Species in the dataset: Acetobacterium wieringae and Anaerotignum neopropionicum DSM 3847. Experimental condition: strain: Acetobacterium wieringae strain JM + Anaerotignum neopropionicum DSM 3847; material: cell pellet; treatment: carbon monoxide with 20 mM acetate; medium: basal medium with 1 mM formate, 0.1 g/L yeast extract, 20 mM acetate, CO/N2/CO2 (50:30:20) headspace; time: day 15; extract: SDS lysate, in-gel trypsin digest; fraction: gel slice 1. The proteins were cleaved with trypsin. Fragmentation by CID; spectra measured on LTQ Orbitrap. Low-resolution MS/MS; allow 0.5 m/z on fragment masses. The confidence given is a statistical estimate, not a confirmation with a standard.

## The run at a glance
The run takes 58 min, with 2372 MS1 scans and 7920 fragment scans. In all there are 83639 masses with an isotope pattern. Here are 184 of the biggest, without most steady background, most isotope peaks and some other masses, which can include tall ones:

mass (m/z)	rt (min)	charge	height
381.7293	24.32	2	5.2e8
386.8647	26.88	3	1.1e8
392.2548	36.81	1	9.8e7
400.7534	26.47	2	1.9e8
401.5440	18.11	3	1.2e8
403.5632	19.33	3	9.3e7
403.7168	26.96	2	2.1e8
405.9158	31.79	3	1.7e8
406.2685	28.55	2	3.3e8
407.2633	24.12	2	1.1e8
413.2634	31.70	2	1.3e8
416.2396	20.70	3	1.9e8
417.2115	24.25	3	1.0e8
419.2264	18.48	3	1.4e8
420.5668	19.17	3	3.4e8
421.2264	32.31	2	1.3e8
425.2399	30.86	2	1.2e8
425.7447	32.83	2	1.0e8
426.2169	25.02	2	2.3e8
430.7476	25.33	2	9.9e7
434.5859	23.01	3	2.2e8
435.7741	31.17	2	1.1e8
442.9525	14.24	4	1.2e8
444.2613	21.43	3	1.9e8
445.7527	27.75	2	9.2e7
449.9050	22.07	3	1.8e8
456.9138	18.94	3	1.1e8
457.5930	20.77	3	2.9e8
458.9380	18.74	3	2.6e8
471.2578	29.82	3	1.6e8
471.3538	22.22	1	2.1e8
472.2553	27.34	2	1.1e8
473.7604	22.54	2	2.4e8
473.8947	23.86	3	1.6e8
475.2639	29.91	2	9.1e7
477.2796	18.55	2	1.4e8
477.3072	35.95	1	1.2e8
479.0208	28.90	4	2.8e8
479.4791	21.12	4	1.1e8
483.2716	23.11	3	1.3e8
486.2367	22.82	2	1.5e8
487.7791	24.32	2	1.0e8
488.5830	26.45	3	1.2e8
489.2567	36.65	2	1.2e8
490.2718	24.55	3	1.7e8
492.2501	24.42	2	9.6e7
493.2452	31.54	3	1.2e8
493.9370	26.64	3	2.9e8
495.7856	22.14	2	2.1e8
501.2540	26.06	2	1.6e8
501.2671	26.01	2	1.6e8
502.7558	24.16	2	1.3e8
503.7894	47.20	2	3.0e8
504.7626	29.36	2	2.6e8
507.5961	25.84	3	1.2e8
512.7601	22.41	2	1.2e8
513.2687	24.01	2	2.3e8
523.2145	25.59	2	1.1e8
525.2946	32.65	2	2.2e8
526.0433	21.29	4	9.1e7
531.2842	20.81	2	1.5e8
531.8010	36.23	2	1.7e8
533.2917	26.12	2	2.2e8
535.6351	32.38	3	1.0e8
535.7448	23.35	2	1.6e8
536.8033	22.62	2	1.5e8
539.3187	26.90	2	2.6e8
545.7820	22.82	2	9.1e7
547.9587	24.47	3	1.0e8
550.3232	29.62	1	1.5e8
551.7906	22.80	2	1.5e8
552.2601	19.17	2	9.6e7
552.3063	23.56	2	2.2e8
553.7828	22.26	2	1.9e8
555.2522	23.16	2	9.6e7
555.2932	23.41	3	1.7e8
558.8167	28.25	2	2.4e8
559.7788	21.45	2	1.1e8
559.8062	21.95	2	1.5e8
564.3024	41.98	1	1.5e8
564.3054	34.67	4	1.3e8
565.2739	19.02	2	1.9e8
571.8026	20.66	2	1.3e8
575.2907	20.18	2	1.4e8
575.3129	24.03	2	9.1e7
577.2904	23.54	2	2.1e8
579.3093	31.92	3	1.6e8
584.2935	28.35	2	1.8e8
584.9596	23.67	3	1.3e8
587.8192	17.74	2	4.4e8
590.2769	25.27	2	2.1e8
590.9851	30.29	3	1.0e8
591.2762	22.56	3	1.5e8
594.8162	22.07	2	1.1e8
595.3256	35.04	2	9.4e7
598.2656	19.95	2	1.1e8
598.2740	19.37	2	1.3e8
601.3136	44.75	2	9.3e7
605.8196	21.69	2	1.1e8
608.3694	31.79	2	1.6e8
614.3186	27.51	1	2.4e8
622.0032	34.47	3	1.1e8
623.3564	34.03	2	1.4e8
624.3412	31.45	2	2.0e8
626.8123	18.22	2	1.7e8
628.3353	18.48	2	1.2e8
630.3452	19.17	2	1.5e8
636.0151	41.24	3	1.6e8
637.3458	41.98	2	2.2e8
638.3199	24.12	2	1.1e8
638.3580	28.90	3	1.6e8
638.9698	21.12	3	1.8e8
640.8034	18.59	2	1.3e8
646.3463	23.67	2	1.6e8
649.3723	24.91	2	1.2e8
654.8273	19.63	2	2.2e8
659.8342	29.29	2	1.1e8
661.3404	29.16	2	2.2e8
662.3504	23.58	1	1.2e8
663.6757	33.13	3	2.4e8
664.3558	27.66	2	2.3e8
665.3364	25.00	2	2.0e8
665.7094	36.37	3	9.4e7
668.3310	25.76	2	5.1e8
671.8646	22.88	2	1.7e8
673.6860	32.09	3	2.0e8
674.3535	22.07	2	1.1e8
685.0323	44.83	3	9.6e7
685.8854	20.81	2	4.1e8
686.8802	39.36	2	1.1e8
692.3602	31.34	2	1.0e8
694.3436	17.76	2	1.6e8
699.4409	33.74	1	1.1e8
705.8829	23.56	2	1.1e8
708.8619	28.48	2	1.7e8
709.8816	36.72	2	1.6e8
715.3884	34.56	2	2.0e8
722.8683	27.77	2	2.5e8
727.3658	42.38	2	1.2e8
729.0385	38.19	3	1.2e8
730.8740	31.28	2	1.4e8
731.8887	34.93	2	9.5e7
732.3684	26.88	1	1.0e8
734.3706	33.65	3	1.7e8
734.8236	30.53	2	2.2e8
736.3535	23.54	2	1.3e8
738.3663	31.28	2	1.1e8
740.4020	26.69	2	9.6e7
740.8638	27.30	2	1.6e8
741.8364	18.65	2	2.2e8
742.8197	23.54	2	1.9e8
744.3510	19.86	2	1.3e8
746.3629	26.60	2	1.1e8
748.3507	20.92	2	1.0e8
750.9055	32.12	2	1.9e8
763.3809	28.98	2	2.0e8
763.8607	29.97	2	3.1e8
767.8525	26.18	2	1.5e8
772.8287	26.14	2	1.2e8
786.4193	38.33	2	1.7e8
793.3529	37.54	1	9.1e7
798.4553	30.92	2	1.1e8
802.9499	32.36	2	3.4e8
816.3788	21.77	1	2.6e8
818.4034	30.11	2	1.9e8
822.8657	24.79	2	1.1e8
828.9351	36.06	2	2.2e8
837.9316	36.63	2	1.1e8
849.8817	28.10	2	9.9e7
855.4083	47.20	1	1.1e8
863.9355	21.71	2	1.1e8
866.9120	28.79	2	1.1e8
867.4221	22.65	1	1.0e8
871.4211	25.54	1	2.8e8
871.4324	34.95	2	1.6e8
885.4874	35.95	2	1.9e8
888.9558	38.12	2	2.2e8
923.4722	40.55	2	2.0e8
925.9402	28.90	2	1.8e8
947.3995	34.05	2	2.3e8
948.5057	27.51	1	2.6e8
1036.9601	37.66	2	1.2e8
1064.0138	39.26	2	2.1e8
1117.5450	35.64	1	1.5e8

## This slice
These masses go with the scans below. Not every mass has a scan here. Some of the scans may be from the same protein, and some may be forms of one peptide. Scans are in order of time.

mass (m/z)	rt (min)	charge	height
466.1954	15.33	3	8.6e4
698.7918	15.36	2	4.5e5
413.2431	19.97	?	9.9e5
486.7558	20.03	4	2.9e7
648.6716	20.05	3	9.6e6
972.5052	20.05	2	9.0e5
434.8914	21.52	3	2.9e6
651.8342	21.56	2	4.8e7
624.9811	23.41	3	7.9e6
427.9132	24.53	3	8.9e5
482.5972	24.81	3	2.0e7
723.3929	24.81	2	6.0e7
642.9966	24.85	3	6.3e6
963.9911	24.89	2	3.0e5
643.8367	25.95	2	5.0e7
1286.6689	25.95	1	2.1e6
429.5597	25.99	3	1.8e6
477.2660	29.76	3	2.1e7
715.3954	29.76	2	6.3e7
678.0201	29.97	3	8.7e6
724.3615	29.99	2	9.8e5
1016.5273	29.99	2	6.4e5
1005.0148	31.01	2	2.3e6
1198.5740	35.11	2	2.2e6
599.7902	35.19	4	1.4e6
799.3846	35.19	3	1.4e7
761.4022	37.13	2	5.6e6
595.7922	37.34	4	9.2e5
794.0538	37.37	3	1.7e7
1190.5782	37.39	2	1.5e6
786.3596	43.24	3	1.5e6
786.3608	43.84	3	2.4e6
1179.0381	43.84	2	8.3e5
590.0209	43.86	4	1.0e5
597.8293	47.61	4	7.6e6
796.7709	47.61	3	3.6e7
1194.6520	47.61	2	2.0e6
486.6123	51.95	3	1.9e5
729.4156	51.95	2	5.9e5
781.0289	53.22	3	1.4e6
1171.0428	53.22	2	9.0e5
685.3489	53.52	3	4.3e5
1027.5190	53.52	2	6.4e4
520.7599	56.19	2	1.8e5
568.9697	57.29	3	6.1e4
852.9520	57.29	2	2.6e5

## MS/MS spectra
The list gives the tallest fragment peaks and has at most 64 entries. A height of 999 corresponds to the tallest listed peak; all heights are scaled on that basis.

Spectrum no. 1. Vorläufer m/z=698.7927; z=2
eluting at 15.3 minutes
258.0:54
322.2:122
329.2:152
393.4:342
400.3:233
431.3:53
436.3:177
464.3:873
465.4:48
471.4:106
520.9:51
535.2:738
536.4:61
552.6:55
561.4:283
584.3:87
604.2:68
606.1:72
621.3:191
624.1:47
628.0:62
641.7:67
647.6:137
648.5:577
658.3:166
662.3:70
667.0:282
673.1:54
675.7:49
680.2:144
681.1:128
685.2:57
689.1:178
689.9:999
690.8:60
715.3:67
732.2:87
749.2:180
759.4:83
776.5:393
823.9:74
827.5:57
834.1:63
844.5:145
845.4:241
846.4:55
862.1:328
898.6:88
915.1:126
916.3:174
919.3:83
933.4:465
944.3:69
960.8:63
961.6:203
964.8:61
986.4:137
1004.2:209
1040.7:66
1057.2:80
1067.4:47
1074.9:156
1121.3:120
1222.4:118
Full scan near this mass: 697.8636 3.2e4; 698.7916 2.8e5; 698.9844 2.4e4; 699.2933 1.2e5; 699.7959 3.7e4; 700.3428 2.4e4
Match: C[+57.0215]DC[+57.0215]GQQLAAAM[+15.9949]R (very strong)
Source protein: Riboflavin biosynthesis protein RibBA (ribBA, A0A136WC18, Anaerotignum neopropionicum)
Peak labels:
258.0: b2-18
322.2: y2
393.4: y3
436.3: b3
464.3: y4
465.4: y4 13C
535.2: y5
536.4: y5 13C
561.4: y10^2
604.2: b5-17
621.3: b5
648.5: y6
689.9: parent-18^2
732.2: b6-17
749.2: b6
759.4: y7-17
776.5: y7
844.5: b7-18
845.4: b7-17
846.4: b7-17 13C
862.1: b7
916.3: b8-17
933.4: b8
961.6: y9
986.4: b9-18
1004.2: b9
1222.4: b11

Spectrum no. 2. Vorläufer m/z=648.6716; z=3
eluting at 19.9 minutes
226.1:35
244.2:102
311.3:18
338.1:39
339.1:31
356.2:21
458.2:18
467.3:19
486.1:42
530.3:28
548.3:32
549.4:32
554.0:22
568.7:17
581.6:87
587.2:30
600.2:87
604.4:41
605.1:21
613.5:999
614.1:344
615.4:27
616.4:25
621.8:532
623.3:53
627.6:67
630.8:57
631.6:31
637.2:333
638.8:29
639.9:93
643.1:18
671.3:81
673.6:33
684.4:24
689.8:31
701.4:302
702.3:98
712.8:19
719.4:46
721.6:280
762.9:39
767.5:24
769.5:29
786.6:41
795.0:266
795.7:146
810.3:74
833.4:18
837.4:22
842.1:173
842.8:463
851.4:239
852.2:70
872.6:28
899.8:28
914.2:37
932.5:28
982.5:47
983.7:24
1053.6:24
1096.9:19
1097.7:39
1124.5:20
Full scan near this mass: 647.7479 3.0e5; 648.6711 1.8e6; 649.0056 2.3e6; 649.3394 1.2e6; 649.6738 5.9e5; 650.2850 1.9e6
Match: QNIFTDPQKPM[+15.9949]RVEPK (very strong)
Source protein: Acetyl-CoA decarbonylase/synthase complex subunit gamma (FXB42_03305, A0A5D0WUF0, Acetobacterium wieringae)
Peak labels:
244.2: y2
338.1: b3-18
356.2: b3
600.2: b15^3 or y15-18^3
613.5: y10^2
671.3: y11^2
701.4: b6-18
719.4: b6
721.6: y12^2
795.0: y13^2
842.1: b14-18^2
851.4: y14^2 or b14^2
872.6: y7

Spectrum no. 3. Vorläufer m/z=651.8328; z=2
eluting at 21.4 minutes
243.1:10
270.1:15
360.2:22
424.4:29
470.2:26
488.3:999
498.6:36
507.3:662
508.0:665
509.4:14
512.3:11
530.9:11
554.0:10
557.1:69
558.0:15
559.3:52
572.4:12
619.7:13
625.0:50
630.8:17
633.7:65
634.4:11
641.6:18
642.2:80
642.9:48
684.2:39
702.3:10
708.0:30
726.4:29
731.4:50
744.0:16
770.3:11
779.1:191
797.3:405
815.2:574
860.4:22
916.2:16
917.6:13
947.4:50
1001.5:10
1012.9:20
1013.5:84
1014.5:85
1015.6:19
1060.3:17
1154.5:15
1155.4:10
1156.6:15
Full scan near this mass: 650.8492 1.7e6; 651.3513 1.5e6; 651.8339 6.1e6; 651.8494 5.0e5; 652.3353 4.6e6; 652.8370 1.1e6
Match: ELLSEATAPPM[+15.9949]K (very strong)
Source protein: Acetyl-CoA decarbonylase/synthase complex subunit gamma (FXB42_03305, A0A5D0WUF0, Acetobacterium wieringae)
Peak labels:
470.2: y4-18
488.3: y4
559.3: y5
642.2: y6-18
642.9: parent-18^2
726.4: b7-18
731.4: y7
815.2: b8
860.4: y8
947.4: y9

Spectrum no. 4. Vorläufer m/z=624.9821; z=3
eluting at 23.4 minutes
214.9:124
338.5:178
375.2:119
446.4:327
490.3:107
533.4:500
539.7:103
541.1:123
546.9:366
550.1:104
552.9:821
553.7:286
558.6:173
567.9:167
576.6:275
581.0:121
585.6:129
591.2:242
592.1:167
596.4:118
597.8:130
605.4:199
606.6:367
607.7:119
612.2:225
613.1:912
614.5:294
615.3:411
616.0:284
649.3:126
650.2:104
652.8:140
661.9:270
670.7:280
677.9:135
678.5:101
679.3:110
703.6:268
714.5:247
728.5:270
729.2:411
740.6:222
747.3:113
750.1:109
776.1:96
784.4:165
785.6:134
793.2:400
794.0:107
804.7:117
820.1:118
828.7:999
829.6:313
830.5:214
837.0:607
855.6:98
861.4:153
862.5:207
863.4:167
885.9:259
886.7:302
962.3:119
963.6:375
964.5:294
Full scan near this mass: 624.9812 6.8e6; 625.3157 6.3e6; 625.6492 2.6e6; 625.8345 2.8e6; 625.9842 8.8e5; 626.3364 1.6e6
Match: TVSIDHVDTTTGISAAER (very strong)
Source protein: Riboflavin biosynthesis protein RibBA (ribBA, A0A136WC18, Anaerotignum neopropionicum)
Peak labels:
375.2: y3
446.4: y4
533.4: y5
614.5: b12^2
703.6: y7
714.5: b14^2
750.1: b15^2
804.7: y8
837.0: y16^2
886.7: y17^2

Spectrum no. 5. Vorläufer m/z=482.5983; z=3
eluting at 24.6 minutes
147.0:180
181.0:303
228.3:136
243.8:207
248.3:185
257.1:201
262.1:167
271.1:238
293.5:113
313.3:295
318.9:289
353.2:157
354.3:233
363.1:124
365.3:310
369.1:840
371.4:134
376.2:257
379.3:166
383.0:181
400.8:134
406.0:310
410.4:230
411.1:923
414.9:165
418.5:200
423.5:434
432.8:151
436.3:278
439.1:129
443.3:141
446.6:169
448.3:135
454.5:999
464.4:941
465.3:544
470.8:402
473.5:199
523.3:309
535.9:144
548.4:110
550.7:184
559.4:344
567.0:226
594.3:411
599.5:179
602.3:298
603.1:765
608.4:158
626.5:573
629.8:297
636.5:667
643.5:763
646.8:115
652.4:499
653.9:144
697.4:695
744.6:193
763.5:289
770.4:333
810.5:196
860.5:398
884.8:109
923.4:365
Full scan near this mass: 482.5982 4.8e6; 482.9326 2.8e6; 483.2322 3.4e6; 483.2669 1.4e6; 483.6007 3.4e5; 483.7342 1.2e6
Match: AAVAGAGAGAIIM[+15.9949]GATK (very strong)
Source protein: Acetyl-CoA decarbonylase/synthase complex subunit gamma (FXB42_03305, A0A5D0WUF0, Acetobacterium wieringae)
Peak labels:
147.0: y1
248.3: y2
313.3: b4
376.2: y4
406.0: b11^2
411.1: y8^2
523.3: y5
535.9: b13^2
603.1: y14^2
626.5: b9
636.5: y6
652.4: y15^2
697.4: b10
810.5: b11
923.4: b12

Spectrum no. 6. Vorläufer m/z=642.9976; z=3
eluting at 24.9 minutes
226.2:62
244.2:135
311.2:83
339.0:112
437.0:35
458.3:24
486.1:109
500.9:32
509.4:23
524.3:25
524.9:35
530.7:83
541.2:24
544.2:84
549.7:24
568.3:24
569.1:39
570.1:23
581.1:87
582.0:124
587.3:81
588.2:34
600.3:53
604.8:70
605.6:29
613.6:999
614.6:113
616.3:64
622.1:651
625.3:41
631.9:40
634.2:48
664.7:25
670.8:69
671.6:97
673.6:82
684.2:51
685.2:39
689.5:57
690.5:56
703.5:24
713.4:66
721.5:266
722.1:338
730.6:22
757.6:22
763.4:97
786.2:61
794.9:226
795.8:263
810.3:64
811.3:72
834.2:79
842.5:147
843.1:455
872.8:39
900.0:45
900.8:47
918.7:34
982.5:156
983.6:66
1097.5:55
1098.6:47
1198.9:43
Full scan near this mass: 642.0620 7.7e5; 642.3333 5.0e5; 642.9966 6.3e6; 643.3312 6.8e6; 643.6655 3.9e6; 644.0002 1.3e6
Compared with scan 2, this peptide measures about 17.02 Da lighter. The peaks in common include that scan's y2, y10^2, y11^2, y12^2 and y13^2. Shifted by that mass: scan 2's b3 to 339.0.
Match: [-17.0265]-QNIFTDPQKPM[+15.9949]RVEPK (very strong)
Source protein: Acetyl-CoA decarbonylase/synthase complex subunit gamma (FXB42_03305, A0A5D0WUF0, Acetobacterium wieringae)
Peak labels:
244.2: y2
311.2: a3
339.0: b3
486.1: b4
500.9: y8^2
569.1: b5-18
587.3: b5
588.2: b5 13C
613.6: y10^2
670.8: y11^2
684.2: b6-18
721.5: y12^2
794.9: y13^2
842.5: b14^2 or y14-18^2
982.5: y8-18
983.6: y8-18 13C

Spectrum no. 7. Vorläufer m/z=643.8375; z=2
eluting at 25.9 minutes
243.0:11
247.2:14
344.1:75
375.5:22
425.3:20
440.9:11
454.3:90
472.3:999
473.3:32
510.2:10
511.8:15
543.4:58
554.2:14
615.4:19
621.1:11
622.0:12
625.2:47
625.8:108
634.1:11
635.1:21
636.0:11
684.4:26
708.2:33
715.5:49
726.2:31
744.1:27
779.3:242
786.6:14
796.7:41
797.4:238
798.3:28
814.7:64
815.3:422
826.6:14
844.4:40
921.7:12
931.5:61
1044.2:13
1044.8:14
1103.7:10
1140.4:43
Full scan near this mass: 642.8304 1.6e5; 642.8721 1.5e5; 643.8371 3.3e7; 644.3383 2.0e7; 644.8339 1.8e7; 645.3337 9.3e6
Relative to scan 3, this peptide measures about 15.99 Da lighter. Recurring here: that scan's b8. Moved by the same mass: scan 3's y4 to 472.3, y5 to 543.4, y7 to 715.5, y8 to 844.4, y9 to 931.5.
Match: ELLSEATAPPMK (very strong)
Source protein: Acetyl-CoA decarbonylase/synthase complex subunit gamma (FXB42_03305, A0A5D0WUF0, Acetobacterium wieringae)
Peak labels:
375.5: y3
454.3: y4-18
472.3: y4
473.3: y4 13C
543.4: y5
625.2: b6-18
635.1: parent-18^2
715.5: y7
726.2: b7-18
797.4: b8-18
798.3: b8-18 13C
815.3: b8
844.4: y8
931.5: y9

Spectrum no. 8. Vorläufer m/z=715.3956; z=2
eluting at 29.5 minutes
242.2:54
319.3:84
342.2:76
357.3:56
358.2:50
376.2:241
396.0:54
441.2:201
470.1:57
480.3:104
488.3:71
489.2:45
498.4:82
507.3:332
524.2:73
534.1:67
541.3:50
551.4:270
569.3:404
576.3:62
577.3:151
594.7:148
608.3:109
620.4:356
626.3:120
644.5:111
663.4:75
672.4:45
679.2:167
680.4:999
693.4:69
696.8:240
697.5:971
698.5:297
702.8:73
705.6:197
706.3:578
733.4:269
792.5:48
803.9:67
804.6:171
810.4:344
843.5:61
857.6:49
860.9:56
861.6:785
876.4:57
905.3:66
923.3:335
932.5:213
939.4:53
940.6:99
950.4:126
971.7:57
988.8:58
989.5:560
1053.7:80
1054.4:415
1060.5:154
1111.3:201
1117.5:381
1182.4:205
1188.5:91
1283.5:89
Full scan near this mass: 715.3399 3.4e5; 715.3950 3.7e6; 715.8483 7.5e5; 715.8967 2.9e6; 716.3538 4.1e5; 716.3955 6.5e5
Relative to scan 5, the neutral mass is about 16.00 Da lighter. Recurring here: that scan's b9, b10, b11, b12 and y4. Moved by the same mass, divided by the ion's charge: that scan's y5 to 507.3, y6 to 620.4, y14^2 to 594.7, y15^2 to 644.5.
Match: AAVAGAGAGAIIMGATK (very strong)
Source protein: Acetyl-CoA decarbonylase/synthase complex subunit gamma (FXB42_03305, A0A5D0WUF0, Acetobacterium wieringae)
Peak labels:
242.2: b3
319.3: y3
342.2: a5
376.2: y4
441.2: b6
470.1: a7
480.3: b7-18
498.4: b7
507.3: y5
541.3: a8
551.4: b8-18
569.3: b8
594.7: y14^2
608.3: b9-18
620.4: y6
626.3: b9
644.5: y15^2
679.2: b10-18
680.4: y16^2
697.5: b10
698.5: b10 13C
706.3: parent-18^2
733.4: y7
792.5: b11-18
804.6: y8
810.4: b11
843.5: y9-18
861.6: y9
905.3: b12-18
923.3: b12
932.5: y10
971.7: y11-18
989.5: y11
1054.4: b13
1060.5: y12
1111.3: b14
1117.5: y13
1182.4: b15
1188.5: y14
1283.5: b16

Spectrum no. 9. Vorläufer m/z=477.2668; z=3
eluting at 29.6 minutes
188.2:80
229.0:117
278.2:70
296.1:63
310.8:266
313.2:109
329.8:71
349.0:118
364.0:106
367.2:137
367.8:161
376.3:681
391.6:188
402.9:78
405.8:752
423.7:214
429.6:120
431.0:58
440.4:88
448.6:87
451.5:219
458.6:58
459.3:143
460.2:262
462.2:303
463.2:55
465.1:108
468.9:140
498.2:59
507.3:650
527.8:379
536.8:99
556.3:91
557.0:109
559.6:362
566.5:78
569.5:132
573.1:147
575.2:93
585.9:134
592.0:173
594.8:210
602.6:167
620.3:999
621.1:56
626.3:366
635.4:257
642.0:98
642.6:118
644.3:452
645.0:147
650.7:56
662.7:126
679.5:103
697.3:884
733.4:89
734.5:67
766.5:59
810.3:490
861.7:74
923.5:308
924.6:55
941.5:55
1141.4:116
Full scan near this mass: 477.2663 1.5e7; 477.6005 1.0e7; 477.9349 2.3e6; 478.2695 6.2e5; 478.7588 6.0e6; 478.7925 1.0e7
Same neutral mass as scan 8, in a different charge state and at about the same time. The peaks in common include that scan's b12, y4, y5, y6, y7, y9, y14^2 and y15^2.
Match: AAVAGAGAGAIIMGATK (very strong)
Source protein: Acetyl-CoA decarbonylase/synthase complex subunit gamma (FXB42_03305, A0A5D0WUF0, Acetobacterium wieringae)
Peak labels:
310.8: y6^2
313.2: b4
367.2: y7^2
376.3: y4
402.9: y8^2
405.8: b11^2
462.2: b12^2
498.2: b7
507.3: y5
527.8: b13^2
556.3: b14^2
559.6: y13^2
585.9: y14-18^2
592.0: b15^2
594.8: y14^2
620.3: y6
621.1: y6 13C
626.3: b9
635.4: y15-18^2
642.6: b16^2
644.3: y15^2
697.3: b10
733.4: y7
861.7: y9
923.5: b12
924.6: b12 13C

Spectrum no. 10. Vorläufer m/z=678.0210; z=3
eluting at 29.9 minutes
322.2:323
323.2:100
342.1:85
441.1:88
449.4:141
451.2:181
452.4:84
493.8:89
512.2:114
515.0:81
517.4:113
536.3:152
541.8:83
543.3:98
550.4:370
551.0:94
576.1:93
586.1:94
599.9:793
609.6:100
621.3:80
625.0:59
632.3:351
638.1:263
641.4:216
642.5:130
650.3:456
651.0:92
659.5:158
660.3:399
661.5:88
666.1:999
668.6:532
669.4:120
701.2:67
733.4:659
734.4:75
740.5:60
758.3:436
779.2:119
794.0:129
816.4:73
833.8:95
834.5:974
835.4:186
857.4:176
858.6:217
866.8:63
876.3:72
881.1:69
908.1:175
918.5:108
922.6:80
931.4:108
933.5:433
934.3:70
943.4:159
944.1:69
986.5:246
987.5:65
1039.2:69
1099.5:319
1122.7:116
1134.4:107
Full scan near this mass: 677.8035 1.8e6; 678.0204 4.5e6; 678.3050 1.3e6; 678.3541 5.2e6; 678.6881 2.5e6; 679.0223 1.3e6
Match: VAEC[+57.0215]GKIPMIVTTDAEVAK (very strong)
Source protein: Acetyl-CoA decarbonylase/synthase complex subunit gamma (FXB42_03305, A0A5D0WUF0, Acetobacterium wieringae)
Peak labels:
493.8: b9^2
515.0: y10-18^2
517.4: y5
550.4: b10^2
599.9: b11^2
632.3: y6
638.1: y12^2
641.4: b12-18^2
650.3: b12^2
701.2: b13^2
733.4: y7
734.4: y7 13C
740.5: b7-18
794.0: b15^2
816.4: y8-18
834.5: y8
835.4: y8 13C
858.6: b16^2
866.8: y16^2
908.1: b17^2
922.6: y17-18^2
931.4: y17^2
933.5: y9
934.3: y9 13C
943.4: b18^2
986.5: b9
987.5: b9 13C
1099.5: b10

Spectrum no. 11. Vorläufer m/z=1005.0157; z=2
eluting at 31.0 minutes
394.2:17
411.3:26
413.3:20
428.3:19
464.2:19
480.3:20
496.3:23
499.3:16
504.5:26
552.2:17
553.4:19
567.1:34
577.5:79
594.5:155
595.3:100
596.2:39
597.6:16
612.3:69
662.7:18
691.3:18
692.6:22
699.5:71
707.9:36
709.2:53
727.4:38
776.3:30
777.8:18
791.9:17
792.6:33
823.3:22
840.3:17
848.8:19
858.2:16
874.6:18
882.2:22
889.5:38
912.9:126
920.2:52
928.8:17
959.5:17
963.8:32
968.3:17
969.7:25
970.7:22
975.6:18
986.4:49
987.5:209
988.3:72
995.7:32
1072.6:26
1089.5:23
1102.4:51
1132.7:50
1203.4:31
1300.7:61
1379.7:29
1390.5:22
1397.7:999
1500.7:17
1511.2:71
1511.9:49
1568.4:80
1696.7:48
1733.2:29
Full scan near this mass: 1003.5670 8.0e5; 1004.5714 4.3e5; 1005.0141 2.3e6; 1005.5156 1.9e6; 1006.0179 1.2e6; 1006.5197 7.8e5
Match: AIGAGAGNPPALVDETADIEK (very strong)
Source protein: Aldehyde dehydrogenase EutE (sucD, A0A1F2PGT7, Acetobacterium wieringae)
Peak labels:
413.3: a6
480.3: b7-18
504.5: y4
567.1: y10^2
594.5: b8-18
612.3: b8
699.5: y13^2
709.2: b9
912.9: y19^2
920.2: y8
969.7: y20^2
1072.6: b13-17
1089.5: b13
1132.7: y10
1300.7: y12
1379.7: y13-18
1397.7: y13
1511.9: y14
1696.7: y17

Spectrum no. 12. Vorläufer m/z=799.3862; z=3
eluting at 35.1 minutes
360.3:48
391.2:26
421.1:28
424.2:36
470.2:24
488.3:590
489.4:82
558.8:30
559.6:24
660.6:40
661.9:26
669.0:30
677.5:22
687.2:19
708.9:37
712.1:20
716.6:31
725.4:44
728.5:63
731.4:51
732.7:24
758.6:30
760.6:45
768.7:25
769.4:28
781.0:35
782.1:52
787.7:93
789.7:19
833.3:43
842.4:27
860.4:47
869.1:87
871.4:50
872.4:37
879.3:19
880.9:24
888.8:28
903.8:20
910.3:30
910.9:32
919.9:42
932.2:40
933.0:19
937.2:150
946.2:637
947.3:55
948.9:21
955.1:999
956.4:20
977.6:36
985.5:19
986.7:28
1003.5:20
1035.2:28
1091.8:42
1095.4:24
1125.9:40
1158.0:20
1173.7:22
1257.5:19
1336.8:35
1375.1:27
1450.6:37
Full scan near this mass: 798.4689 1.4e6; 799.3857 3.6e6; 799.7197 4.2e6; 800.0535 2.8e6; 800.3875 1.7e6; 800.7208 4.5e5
Compared with scan 3, this peptide measures about 1093.49 Da heavier. Shared peaks include that scan's y4, y7 and y8.
Match: C[+57.0215]PYISEESKELLSEATAPPM[+15.9949]K (very strong)
Source protein: Acetyl-CoA decarbonylase/synthase complex subunit gamma (FXB42_03305, A0A5D0WUF0, Acetobacterium wieringae)
Peak labels:
391.2: y3
421.1: b3
470.2: y4-18
488.3: y4
489.4: y4 13C
669.0: b11^2
725.4: b12^2
731.4: y7
842.4: y8-18
860.4: y8
869.1: b15^2
888.8: y16^2
932.2: y17^2
946.2: b17-18^2
955.1: b17^2
1003.5: b18^2
1173.7: y11
1336.8: b11

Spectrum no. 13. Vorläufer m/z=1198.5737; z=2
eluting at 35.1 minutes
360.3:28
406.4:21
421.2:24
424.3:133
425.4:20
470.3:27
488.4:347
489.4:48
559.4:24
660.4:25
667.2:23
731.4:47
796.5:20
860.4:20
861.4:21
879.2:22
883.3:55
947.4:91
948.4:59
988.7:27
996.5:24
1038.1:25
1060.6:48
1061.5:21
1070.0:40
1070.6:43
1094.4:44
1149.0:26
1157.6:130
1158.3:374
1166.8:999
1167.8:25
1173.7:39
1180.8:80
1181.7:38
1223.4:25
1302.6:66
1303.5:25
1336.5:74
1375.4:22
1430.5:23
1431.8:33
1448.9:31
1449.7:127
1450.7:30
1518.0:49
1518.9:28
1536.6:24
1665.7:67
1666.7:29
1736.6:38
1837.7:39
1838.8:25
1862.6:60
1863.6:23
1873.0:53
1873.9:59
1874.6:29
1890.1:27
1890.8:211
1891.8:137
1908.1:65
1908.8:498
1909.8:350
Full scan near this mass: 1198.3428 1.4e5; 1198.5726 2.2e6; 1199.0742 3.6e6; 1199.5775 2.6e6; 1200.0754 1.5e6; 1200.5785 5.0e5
The same neutral mass as scan 12, at another charge and at about the same time. Recurring here: that scan's b3, b11, y4, y7, y8 and y11.
Match: C[+57.0215]PYISEESKELLSEATAPPM[+15.9949]K (very strong)
Source protein: Acetyl-CoA decarbonylase/synthase complex subunit gamma (FXB42_03305, A0A5D0WUF0, Acetobacterium wieringae)
Peak labels:
421.2: b3
470.3: y4-18
488.4: y4
489.4: y4 13C
559.4: y5
660.4: y6
731.4: y7
860.4: y8
861.4: b7-18
947.4: y9
988.7: y18^2
1060.6: y10
1061.5: y10 13C
1070.0: y19^2
1094.4: b9
1173.7: y11
1223.4: b10
1302.6: y12
1303.5: y12 13C
1336.5: b11
1431.8: b12-18
1449.7: b12
1450.7: b12 13C
1518.0: y14
1518.9: y14 13C
1536.6: b13
1665.7: b14
1666.7: b14 13C
1736.6: b15
1837.7: b16
1838.8: b16 13C
1890.8: b17-18
1908.8: b17
1909.8: b17 13C

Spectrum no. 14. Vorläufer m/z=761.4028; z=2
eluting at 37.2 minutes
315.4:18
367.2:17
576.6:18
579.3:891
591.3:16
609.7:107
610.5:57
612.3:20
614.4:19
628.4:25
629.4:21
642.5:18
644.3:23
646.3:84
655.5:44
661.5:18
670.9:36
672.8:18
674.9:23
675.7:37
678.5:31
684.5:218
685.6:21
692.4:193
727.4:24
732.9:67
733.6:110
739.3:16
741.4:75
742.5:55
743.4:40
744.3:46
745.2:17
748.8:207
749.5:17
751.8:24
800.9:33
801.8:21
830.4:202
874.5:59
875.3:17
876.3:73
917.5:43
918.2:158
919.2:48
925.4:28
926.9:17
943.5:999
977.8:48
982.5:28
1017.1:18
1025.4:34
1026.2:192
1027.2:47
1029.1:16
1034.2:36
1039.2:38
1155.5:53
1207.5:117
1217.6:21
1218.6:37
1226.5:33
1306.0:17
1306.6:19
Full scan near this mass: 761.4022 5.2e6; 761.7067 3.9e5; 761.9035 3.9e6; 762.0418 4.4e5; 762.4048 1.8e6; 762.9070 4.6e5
Match: SKVPAYLAIPDAGGY (very strong)
Source protein: Acetyl-CoA decarbonylase/synthase complex subunit gamma (FXB42_03305, A0A5D0WUF0, Acetobacterium wieringae)
Peak labels:
579.3: y6
646.3: b6
692.4: y7
741.4: b7-18
830.4: b8
876.3: y9
925.4: b9-18
943.5: b9
1155.5: b11
1207.5: y12
1226.5: b12

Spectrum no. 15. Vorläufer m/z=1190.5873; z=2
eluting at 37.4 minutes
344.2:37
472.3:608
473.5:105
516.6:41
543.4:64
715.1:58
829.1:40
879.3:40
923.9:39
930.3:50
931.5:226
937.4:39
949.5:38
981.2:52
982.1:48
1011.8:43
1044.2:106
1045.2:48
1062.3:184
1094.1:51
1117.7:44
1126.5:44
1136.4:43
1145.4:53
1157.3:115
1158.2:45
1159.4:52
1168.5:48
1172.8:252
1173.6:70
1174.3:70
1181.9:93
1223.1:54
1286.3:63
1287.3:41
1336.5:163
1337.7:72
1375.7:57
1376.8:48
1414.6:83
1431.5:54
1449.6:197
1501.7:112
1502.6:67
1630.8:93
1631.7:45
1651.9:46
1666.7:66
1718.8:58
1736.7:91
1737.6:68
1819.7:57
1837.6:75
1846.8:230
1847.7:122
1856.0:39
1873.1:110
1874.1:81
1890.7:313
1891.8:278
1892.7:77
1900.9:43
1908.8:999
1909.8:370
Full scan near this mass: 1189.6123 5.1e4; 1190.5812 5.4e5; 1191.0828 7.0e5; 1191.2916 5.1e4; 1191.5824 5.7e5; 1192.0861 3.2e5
Relative to scan 13, the neutral mass is about 15.97 Da lighter. Recurring here: that scan's b11, b12, b15, b16 and b17. Moved by the same mass: scan 13's y4 to 472.3, y5 to 543.4, y7 to 715.1, y9 to 931.5, y10 to 1044.2.
Match: C[+57.0215]PYISEESKELLSEATAPPMK (strong)
Source protein: Acetyl-CoA decarbonylase/synthase complex subunit gamma (FXB42_03305, A0A5D0WUF0, Acetobacterium wieringae)
Peak labels:
472.3: y4
473.5: y4 13C
543.4: y5
715.1: y7
879.3: b7
923.9: y17^2
931.5: y9
1044.2: y10
1045.2: y10 13C
1062.3: y19^2
1157.3: y11
1158.2: y11 13C
1336.5: b11
1337.7: b11 13C
1414.6: y13
1431.5: b12-18
1449.6: b12
1501.7: y14
1502.6: y14 13C
1630.8: y15
1631.7: y15 13C
1718.8: b15-18
1736.7: b15
1737.6: b15 13C
1819.7: b16-18
1837.6: b16
1846.8: y17
1847.7: y17 13C
1890.7: b17-18
1908.8: b17
1909.8: b17 13C

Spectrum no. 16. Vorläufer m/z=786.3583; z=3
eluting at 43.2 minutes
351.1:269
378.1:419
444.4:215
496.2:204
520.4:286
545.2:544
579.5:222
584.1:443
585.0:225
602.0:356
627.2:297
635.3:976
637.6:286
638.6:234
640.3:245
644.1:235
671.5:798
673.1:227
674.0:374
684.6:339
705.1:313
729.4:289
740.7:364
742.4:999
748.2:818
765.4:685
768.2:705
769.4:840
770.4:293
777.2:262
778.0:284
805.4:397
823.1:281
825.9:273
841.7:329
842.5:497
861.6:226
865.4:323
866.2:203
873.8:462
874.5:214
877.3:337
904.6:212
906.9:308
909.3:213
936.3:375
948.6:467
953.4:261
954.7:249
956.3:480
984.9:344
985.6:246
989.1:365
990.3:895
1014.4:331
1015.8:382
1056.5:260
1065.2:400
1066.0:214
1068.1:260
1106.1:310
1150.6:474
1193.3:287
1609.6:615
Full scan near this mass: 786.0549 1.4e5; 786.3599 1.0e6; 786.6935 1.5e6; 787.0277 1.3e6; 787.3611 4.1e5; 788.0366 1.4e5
Match: NLFAVELSDAM[+15.9949]SDAEIDAAC[+57.0215]AK (very strong)
Source protein: Acetyl-CoA decarbonylase/synthase complex subunit gamma (FXB42_03305, A0A5D0WUF0, Acetobacterium wieringae)
Peak labels:
378.1: y3
520.4: y5
545.2: b5
635.3: y6
640.3: y12-18^2
684.6: y13^2
705.1: b13^2
740.7: b14^2
742.4: y14^2
748.2: y7
769.4: b7-18
777.2: y15-17^2 or y15-18^2
805.4: b15^2
842.5: y16^2
861.6: b16^2
874.5: b8
877.3: y8
906.9: y17^2
948.6: y9
954.7: b18^2
956.3: y18^2
990.3: b19^2
1056.5: y20-18^2
1065.2: y20^2
1106.1: b21^2
1150.6: y11
1609.6: b15

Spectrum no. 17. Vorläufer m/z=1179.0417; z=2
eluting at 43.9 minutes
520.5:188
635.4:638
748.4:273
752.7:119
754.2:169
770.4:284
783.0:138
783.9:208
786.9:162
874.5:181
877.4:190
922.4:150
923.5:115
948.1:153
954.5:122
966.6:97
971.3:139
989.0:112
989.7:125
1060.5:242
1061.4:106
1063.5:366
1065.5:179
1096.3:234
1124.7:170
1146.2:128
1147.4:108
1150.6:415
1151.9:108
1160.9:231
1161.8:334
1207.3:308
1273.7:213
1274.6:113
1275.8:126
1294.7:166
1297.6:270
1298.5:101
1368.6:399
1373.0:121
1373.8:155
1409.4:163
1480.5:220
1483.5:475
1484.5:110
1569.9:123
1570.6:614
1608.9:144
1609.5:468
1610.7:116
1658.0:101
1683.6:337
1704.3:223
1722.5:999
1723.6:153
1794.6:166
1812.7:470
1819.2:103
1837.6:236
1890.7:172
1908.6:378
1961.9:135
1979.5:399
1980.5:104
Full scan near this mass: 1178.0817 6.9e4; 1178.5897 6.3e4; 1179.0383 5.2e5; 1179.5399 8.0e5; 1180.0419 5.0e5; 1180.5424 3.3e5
The same neutral mass as scan 16, in a different charge state. Shared peaks include scan 16's b8, b15, y6, y7, y8, y11 and y20^2.
Match: NLFAVELSDAM[+15.9949]SDAEIDAAC[+57.0215]AK (very strong)
Source protein: Acetyl-CoA decarbonylase/synthase complex subunit gamma (FXB42_03305, A0A5D0WUF0, Acetobacterium wieringae)
Peak labels:
635.4: y6
748.4: y7
770.4: b7-17
874.5: b8
877.4: y8
971.3: b9-18
1060.5: b10
1061.4: b10 13C
1063.5: y10
1065.5: y20^2
1150.6: y11
1207.3: b11
1294.7: b12
1297.6: y12
1298.5: y12 13C
1368.6: y13
1409.4: b13
1480.5: b14
1483.5: y14
1484.5: y14 13C
1570.6: y15
1609.5: b15
1610.7: b15 13C
1683.6: y16
1722.5: b16
1723.6: b16 13C
1794.6: y17-18
1812.7: y17
1837.6: b17
1890.7: b18-18
1908.6: b18
1961.9: b19-18
1979.5: b19
1980.5: b19 13C

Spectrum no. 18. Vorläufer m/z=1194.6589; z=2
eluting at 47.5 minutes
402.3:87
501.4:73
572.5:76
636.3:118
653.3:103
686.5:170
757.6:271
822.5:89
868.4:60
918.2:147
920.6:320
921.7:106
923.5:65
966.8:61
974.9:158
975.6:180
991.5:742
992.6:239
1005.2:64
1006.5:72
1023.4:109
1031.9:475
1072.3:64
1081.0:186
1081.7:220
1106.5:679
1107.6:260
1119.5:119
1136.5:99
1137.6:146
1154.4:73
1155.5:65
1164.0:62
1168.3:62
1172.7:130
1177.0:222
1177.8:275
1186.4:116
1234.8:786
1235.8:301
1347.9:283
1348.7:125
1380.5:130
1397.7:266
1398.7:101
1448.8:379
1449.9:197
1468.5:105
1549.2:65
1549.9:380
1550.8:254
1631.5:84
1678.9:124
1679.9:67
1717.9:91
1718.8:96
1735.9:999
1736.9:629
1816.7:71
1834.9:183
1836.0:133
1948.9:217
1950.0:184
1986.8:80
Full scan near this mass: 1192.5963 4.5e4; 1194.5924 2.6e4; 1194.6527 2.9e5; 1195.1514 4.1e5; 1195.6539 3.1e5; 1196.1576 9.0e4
Match: NLVLNVGETTIKDAYANAVNIR (strong)
Source protein: Acetyl-CoA decarbonylase/synthase complex subunit gamma (FXB42_03305, A0A5D0WUF0, Acetobacterium wieringae)
Peak labels:
402.3: y3
501.4: y4
572.5: y5
636.3: b6-17
653.3: b6
686.5: y6
757.6: y7
822.5: b8-17
868.4: y16^2
918.2: y17^2
920.6: y8
921.7: y8 13C
923.5: b9-17
974.9: y18^2
991.5: y9
992.6: y9 13C
1031.9: y19^2
1072.3: y20-18^2
1081.0: y20^2
1106.5: y10
1107.6: y10 13C
1137.6: b11-17 or y21^2
1186.4: parent-17^2
1234.8: y11
1235.8: y11 13C
1347.9: y12
1348.7: y12 13C
1397.7: b13
1398.7: b13 13C
1448.8: y13
1449.9: y13 13C
1549.9: y14
1550.8: y14 13C
1678.9: y15
1679.9: y15 13C
1717.9: y16-18
1718.8: y16-18 13C
1735.9: y16
1736.9: y16 13C
1834.9: y17
1836.0: y17 13C
1948.9: y18
1950.0: y18 13C

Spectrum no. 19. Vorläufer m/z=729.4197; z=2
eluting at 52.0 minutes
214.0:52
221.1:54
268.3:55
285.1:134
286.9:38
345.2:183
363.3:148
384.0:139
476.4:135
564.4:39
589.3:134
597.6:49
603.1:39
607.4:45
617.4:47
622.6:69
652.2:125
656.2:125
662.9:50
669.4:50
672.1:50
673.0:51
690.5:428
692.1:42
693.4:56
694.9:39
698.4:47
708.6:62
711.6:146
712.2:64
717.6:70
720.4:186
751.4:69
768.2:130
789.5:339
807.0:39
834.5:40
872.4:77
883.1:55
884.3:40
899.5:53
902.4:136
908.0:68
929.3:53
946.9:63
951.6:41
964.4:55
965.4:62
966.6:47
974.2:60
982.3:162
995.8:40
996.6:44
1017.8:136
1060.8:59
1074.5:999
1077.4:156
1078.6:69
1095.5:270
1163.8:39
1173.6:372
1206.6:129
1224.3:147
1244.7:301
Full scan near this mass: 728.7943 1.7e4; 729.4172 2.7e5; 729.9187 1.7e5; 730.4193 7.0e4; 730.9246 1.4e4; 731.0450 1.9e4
Match: VNAVGDLVTLIESK (very strong)
Source protein: Acyl carrier protein (acpP_1, A0A136WC21, Anaerotignum neopropionicum)
Peak labels:
214.0: b2
268.3: b3-17
285.1: b3
345.2: y3-18
363.3: y3
384.0: b4
476.4: y4
589.3: y5
652.2: b7-17
669.4: b7
690.5: y6
720.4: parent-18^2
751.4: b8-17
768.2: b8
789.5: y7
902.4: y8
964.4: b10-18
965.4: b10-17
982.3: b10
1017.8: y9
1074.5: y10
1077.4: b11-18
1095.5: b11
1173.6: y11
1206.6: b12-18
1244.7: y12

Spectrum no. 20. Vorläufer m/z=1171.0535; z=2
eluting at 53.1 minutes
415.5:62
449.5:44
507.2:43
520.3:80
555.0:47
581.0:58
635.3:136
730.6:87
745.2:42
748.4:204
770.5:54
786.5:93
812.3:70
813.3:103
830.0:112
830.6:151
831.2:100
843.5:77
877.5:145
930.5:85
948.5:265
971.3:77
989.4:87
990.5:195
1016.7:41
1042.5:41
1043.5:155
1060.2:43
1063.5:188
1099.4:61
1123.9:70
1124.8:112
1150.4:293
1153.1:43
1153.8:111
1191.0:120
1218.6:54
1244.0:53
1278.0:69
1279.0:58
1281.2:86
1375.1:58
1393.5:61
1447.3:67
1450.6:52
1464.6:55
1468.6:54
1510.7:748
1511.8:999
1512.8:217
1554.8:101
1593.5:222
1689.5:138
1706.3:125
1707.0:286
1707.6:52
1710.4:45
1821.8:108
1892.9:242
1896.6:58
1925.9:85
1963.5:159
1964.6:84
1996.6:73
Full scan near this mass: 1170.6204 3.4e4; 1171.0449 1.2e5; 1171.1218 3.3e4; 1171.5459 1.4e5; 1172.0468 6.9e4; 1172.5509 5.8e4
Against scan 16, the neutral mass is about 15.96 Da lighter. Shared peaks include scan 16's y5, y6, y7, y8, y9 and y11. Shifted by that mass: scan 16's b15 to 1593.5.
Match: NLFAVELSDAMSDAEIDAAC[+57.0215]AK (strong)
Source protein: Acetyl-CoA decarbonylase/synthase complex subunit gamma (FXB42_03305, A0A5D0WUF0, Acetobacterium wieringae)
Peak labels:
520.3: y5
635.3: y6
748.4: y7
770.5: b7-17
877.5: y8
930.5: y9-18
948.5: y9
989.4: b9
1042.5: b10-18
1043.5: b10-17
1063.5: y10
1150.4: y11
1393.5: b13
1450.6: y14-17
1464.6: b14
1554.8: y15
1593.5: b15
1707.0: b16
1821.8: b17
1892.9: b18

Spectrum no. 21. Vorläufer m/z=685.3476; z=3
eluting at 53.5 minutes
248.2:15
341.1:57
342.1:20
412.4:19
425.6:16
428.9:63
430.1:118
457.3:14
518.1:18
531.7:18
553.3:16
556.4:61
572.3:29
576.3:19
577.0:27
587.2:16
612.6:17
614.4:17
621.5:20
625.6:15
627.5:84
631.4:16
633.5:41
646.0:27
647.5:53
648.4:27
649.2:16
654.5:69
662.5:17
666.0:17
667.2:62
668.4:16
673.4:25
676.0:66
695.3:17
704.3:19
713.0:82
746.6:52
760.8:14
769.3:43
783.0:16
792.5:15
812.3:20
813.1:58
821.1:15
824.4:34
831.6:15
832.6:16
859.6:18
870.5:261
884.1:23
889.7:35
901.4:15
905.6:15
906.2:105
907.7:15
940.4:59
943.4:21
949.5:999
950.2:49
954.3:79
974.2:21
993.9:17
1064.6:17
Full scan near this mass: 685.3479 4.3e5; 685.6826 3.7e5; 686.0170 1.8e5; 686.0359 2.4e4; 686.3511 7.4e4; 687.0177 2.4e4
Match: GVSADSIEALHDLVEEIEK (very strong)
Source protein: Acetyl-CoA decarbonylase/synthase complex subunit gamma (FXB42_03305, A0A5D0WUF0, Acetobacterium wieringae)
Peak labels:
430.1: b5 or y7^2
556.4: y9^2
627.5: y17-18^3
646.0: b13-18^2
647.5: y5
713.0: y12^2
746.6: y6
813.1: y14^2
870.5: y15^2
906.2: y16^2
943.4: b10
949.5: y17^2

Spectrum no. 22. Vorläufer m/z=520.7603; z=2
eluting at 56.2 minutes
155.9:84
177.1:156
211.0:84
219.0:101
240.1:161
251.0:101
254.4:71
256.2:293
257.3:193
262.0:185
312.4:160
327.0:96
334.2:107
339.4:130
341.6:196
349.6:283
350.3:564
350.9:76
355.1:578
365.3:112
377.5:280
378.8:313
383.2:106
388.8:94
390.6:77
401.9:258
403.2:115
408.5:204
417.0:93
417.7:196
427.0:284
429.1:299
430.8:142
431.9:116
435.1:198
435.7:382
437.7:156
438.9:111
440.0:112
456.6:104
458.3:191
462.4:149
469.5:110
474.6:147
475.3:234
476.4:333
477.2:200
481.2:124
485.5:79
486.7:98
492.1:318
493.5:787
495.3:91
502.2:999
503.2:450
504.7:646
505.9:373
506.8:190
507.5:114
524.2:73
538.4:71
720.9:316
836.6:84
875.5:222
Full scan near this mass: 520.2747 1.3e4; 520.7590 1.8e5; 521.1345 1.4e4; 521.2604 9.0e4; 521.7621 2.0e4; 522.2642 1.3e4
Match: unassigned

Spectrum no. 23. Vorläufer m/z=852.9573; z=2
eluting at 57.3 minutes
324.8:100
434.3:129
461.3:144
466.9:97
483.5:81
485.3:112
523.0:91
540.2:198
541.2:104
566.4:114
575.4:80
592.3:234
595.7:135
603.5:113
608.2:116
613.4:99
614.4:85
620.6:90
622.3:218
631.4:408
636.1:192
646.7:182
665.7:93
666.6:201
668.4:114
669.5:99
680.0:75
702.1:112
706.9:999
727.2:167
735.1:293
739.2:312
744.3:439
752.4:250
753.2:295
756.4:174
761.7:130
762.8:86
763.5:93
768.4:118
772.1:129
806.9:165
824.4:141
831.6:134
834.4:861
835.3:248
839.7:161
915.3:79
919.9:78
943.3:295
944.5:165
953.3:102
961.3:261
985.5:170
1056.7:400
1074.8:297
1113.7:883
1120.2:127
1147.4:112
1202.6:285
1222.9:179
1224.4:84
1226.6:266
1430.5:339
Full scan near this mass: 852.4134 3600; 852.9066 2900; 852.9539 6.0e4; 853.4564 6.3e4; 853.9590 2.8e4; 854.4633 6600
Match: EYWIGAQILQDLGAK (very strong)
Source protein: Riboflavin biosynthesis protein RibBA (ribBA, A0A136WC18, Anaerotignum neopropionicum)
Peak labels:
461.3: b3-18
485.3: y5-18
575.4: b4-17
592.3: b4
613.4: y6-18
631.4: y6
706.9: y13^2
744.3: y7
961.3: b8
985.5: y9
1056.7: y10
1113.7: y11
1202.6: b10
1226.6: y12
1430.5: b12

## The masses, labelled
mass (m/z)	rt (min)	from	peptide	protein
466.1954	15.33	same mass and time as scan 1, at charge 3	C[+57.0215]DC[+57.0215]GQQLAAAM[+15.9949]R	ribBA
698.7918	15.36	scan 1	C[+57.0215]DC[+57.0215]GQQLAAAM[+15.9949]R	ribBA
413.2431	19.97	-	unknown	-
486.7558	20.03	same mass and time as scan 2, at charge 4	QNIFTDPQKPM[+15.9949]RVEPK	Acetyl-CoA decarbonylase/synthase complex subunit gamma (A0A5D0WUF0)
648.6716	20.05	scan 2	QNIFTDPQKPM[+15.9949]RVEPK	Acetyl-CoA decarbonylase/synthase complex subunit gamma (A0A5D0WUF0)
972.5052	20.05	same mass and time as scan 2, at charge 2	QNIFTDPQKPM[+15.9949]RVEPK	Acetyl-CoA decarbonylase/synthase complex subunit gamma (A0A5D0WUF0)
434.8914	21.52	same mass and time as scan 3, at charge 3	ELLSEATAPPM[+15.9949]K	Acetyl-CoA decarbonylase/synthase complex subunit gamma (A0A5D0WUF0)
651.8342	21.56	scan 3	ELLSEATAPPM[+15.9949]K	Acetyl-CoA decarbonylase/synthase complex subunit gamma (A0A5D0WUF0)
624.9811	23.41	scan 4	TVSIDHVDTTTGISAAER	ribBA
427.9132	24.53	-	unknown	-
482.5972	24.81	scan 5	AAVAGAGAGAIIM[+15.9949]GATK	Acetyl-CoA decarbonylase/synthase complex subunit gamma (A0A5D0WUF0)
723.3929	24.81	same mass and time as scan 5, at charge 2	AAVAGAGAGAIIM[+15.9949]GATK	Acetyl-CoA decarbonylase/synthase complex subunit gamma (A0A5D0WUF0)
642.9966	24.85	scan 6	[-17.0265]-QNIFTDPQKPM[+15.9949]RVEPK	Acetyl-CoA decarbonylase/synthase complex subunit gamma (A0A5D0WUF0)
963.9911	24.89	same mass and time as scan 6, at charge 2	[-17.0265]-QNIFTDPQKPM[+15.9949]RVEPK	Acetyl-CoA decarbonylase/synthase complex subunit gamma (A0A5D0WUF0)
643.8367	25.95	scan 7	ELLSEATAPPMK	Acetyl-CoA decarbonylase/synthase complex subunit gamma (A0A5D0WUF0)
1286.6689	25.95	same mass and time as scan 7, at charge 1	ELLSEATAPPMK	Acetyl-CoA decarbonylase/synthase complex subunit gamma (A0A5D0WUF0)
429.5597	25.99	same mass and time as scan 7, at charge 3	ELLSEATAPPMK	Acetyl-CoA decarbonylase/synthase complex subunit gamma (A0A5D0WUF0)
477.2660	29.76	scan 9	AAVAGAGAGAIIMGATK	Acetyl-CoA decarbonylase/synthase complex subunit gamma (A0A5D0WUF0)
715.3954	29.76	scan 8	AAVAGAGAGAIIMGATK	Acetyl-CoA decarbonylase/synthase complex subunit gamma (A0A5D0WUF0)
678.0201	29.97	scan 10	VAEC[+57.0215]GKIPMIVTTDAEVAK	Acetyl-CoA decarbonylase/synthase complex subunit gamma (A0A5D0WUF0)
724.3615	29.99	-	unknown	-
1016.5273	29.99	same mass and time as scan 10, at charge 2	VAEC[+57.0215]GKIPMIVTTDAEVAK	Acetyl-CoA decarbonylase/synthase complex subunit gamma (A0A5D0WUF0)
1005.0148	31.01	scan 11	AIGAGAGNPPALVDETADIEK	sucD
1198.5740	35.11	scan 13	C[+57.0215]PYISEESKELLSEATAPPM[+15.9949]K	Acetyl-CoA decarbonylase/synthase complex subunit gamma (A0A5D0WUF0)
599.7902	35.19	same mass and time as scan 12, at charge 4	C[+57.0215]PYISEESKELLSEATAPPM[+15.9949]K	Acetyl-CoA decarbonylase/synthase complex subunit gamma (A0A5D0WUF0)
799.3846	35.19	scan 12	C[+57.0215]PYISEESKELLSEATAPPM[+15.9949]K	Acetyl-CoA decarbonylase/synthase complex subunit gamma (A0A5D0WUF0)
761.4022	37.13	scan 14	SKVPAYLAIPDAGGY	Acetyl-CoA decarbonylase/synthase complex subunit gamma (A0A5D0WUF0)
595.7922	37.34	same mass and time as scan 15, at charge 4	C[+57.0215]PYISEESKELLSEATAPPMK	Acetyl-CoA decarbonylase/synthase complex subunit gamma (A0A5D0WUF0)
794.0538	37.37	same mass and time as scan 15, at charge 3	C[+57.0215]PYISEESKELLSEATAPPMK	Acetyl-CoA decarbonylase/synthase complex subunit gamma (A0A5D0WUF0)
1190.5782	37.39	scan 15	C[+57.0215]PYISEESKELLSEATAPPMK	Acetyl-CoA decarbonylase/synthase complex subunit gamma (A0A5D0WUF0)
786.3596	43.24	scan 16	NLFAVELSDAM[+15.9949]SDAEIDAAC[+57.0215]AK	Acetyl-CoA decarbonylase/synthase complex subunit gamma (A0A5D0WUF0)
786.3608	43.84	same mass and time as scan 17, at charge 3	NLFAVELSDAM[+15.9949]SDAEIDAAC[+57.0215]AK	Acetyl-CoA decarbonylase/synthase complex subunit gamma (A0A5D0WUF0)
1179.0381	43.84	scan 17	NLFAVELSDAM[+15.9949]SDAEIDAAC[+57.0215]AK	Acetyl-CoA decarbonylase/synthase complex subunit gamma (A0A5D0WUF0)
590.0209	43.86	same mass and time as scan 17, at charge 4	NLFAVELSDAM[+15.9949]SDAEIDAAC[+57.0215]AK	Acetyl-CoA decarbonylase/synthase complex subunit gamma (A0A5D0WUF0)
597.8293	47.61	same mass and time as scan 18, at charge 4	NLVLNVGETTIKDAYANAVNIR	Acetyl-CoA decarbonylase/synthase complex subunit gamma (A0A5D0WUF0)
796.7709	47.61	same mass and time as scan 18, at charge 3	NLVLNVGETTIKDAYANAVNIR	Acetyl-CoA decarbonylase/synthase complex subunit gamma (A0A5D0WUF0)
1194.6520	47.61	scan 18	NLVLNVGETTIKDAYANAVNIR	Acetyl-CoA decarbonylase/synthase complex subunit gamma (A0A5D0WUF0)
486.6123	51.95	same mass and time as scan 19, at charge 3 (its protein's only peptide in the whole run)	VNAVGDLVTLIESK	Acyl carrier protein (A0A136WC21) (rests on one peptide)
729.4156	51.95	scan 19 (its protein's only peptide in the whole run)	VNAVGDLVTLIESK	Acyl carrier protein (A0A136WC21) (rests on one peptide)
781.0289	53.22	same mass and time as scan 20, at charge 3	NLFAVELSDAMSDAEIDAAC[+57.0215]AK	Acetyl-CoA decarbonylase/synthase complex subunit gamma (A0A5D0WUF0)
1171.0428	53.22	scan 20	NLFAVELSDAMSDAEIDAAC[+57.0215]AK	Acetyl-CoA decarbonylase/synthase complex subunit gamma (A0A5D0WUF0)
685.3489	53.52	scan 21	GVSADSIEALHDLVEEIEK	Acetyl-CoA decarbonylase/synthase complex subunit gamma (A0A5D0WUF0)
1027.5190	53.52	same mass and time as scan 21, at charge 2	GVSADSIEALHDLVEEIEK	Acetyl-CoA decarbonylase/synthase complex subunit gamma (A0A5D0WUF0)
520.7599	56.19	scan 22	unknown	-
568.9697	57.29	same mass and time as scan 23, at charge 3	EYWIGAQILQDLGAK	ribBA
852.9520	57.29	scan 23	EYWIGAQILQDLGAK	ribBA

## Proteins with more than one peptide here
- Scans 1, 4 and 23: 3 peptides of Riboflavin biosynthesis protein RibBA (ribBA, A0A136WC18, Anaerotignum neopropionicum). These scans cover residues 87-104, 268-279 and 332-346 of its 401 residues.
- Scans 2, 3, 5, 6, 7, 8, 9, 10, 12, 13, 14, 15, 16, 17, 18, 20 and 21: 9 peptides of Acetyl-CoA decarbonylase/synthase complex subunit gamma (FXB42_03305, A0A5D0WUF0, Acetobacterium wieringae). These scans cover residues 42-62, 92-113, 149-184, 202-220, 225-246, 309-324 and 357-371 of its 446 residues.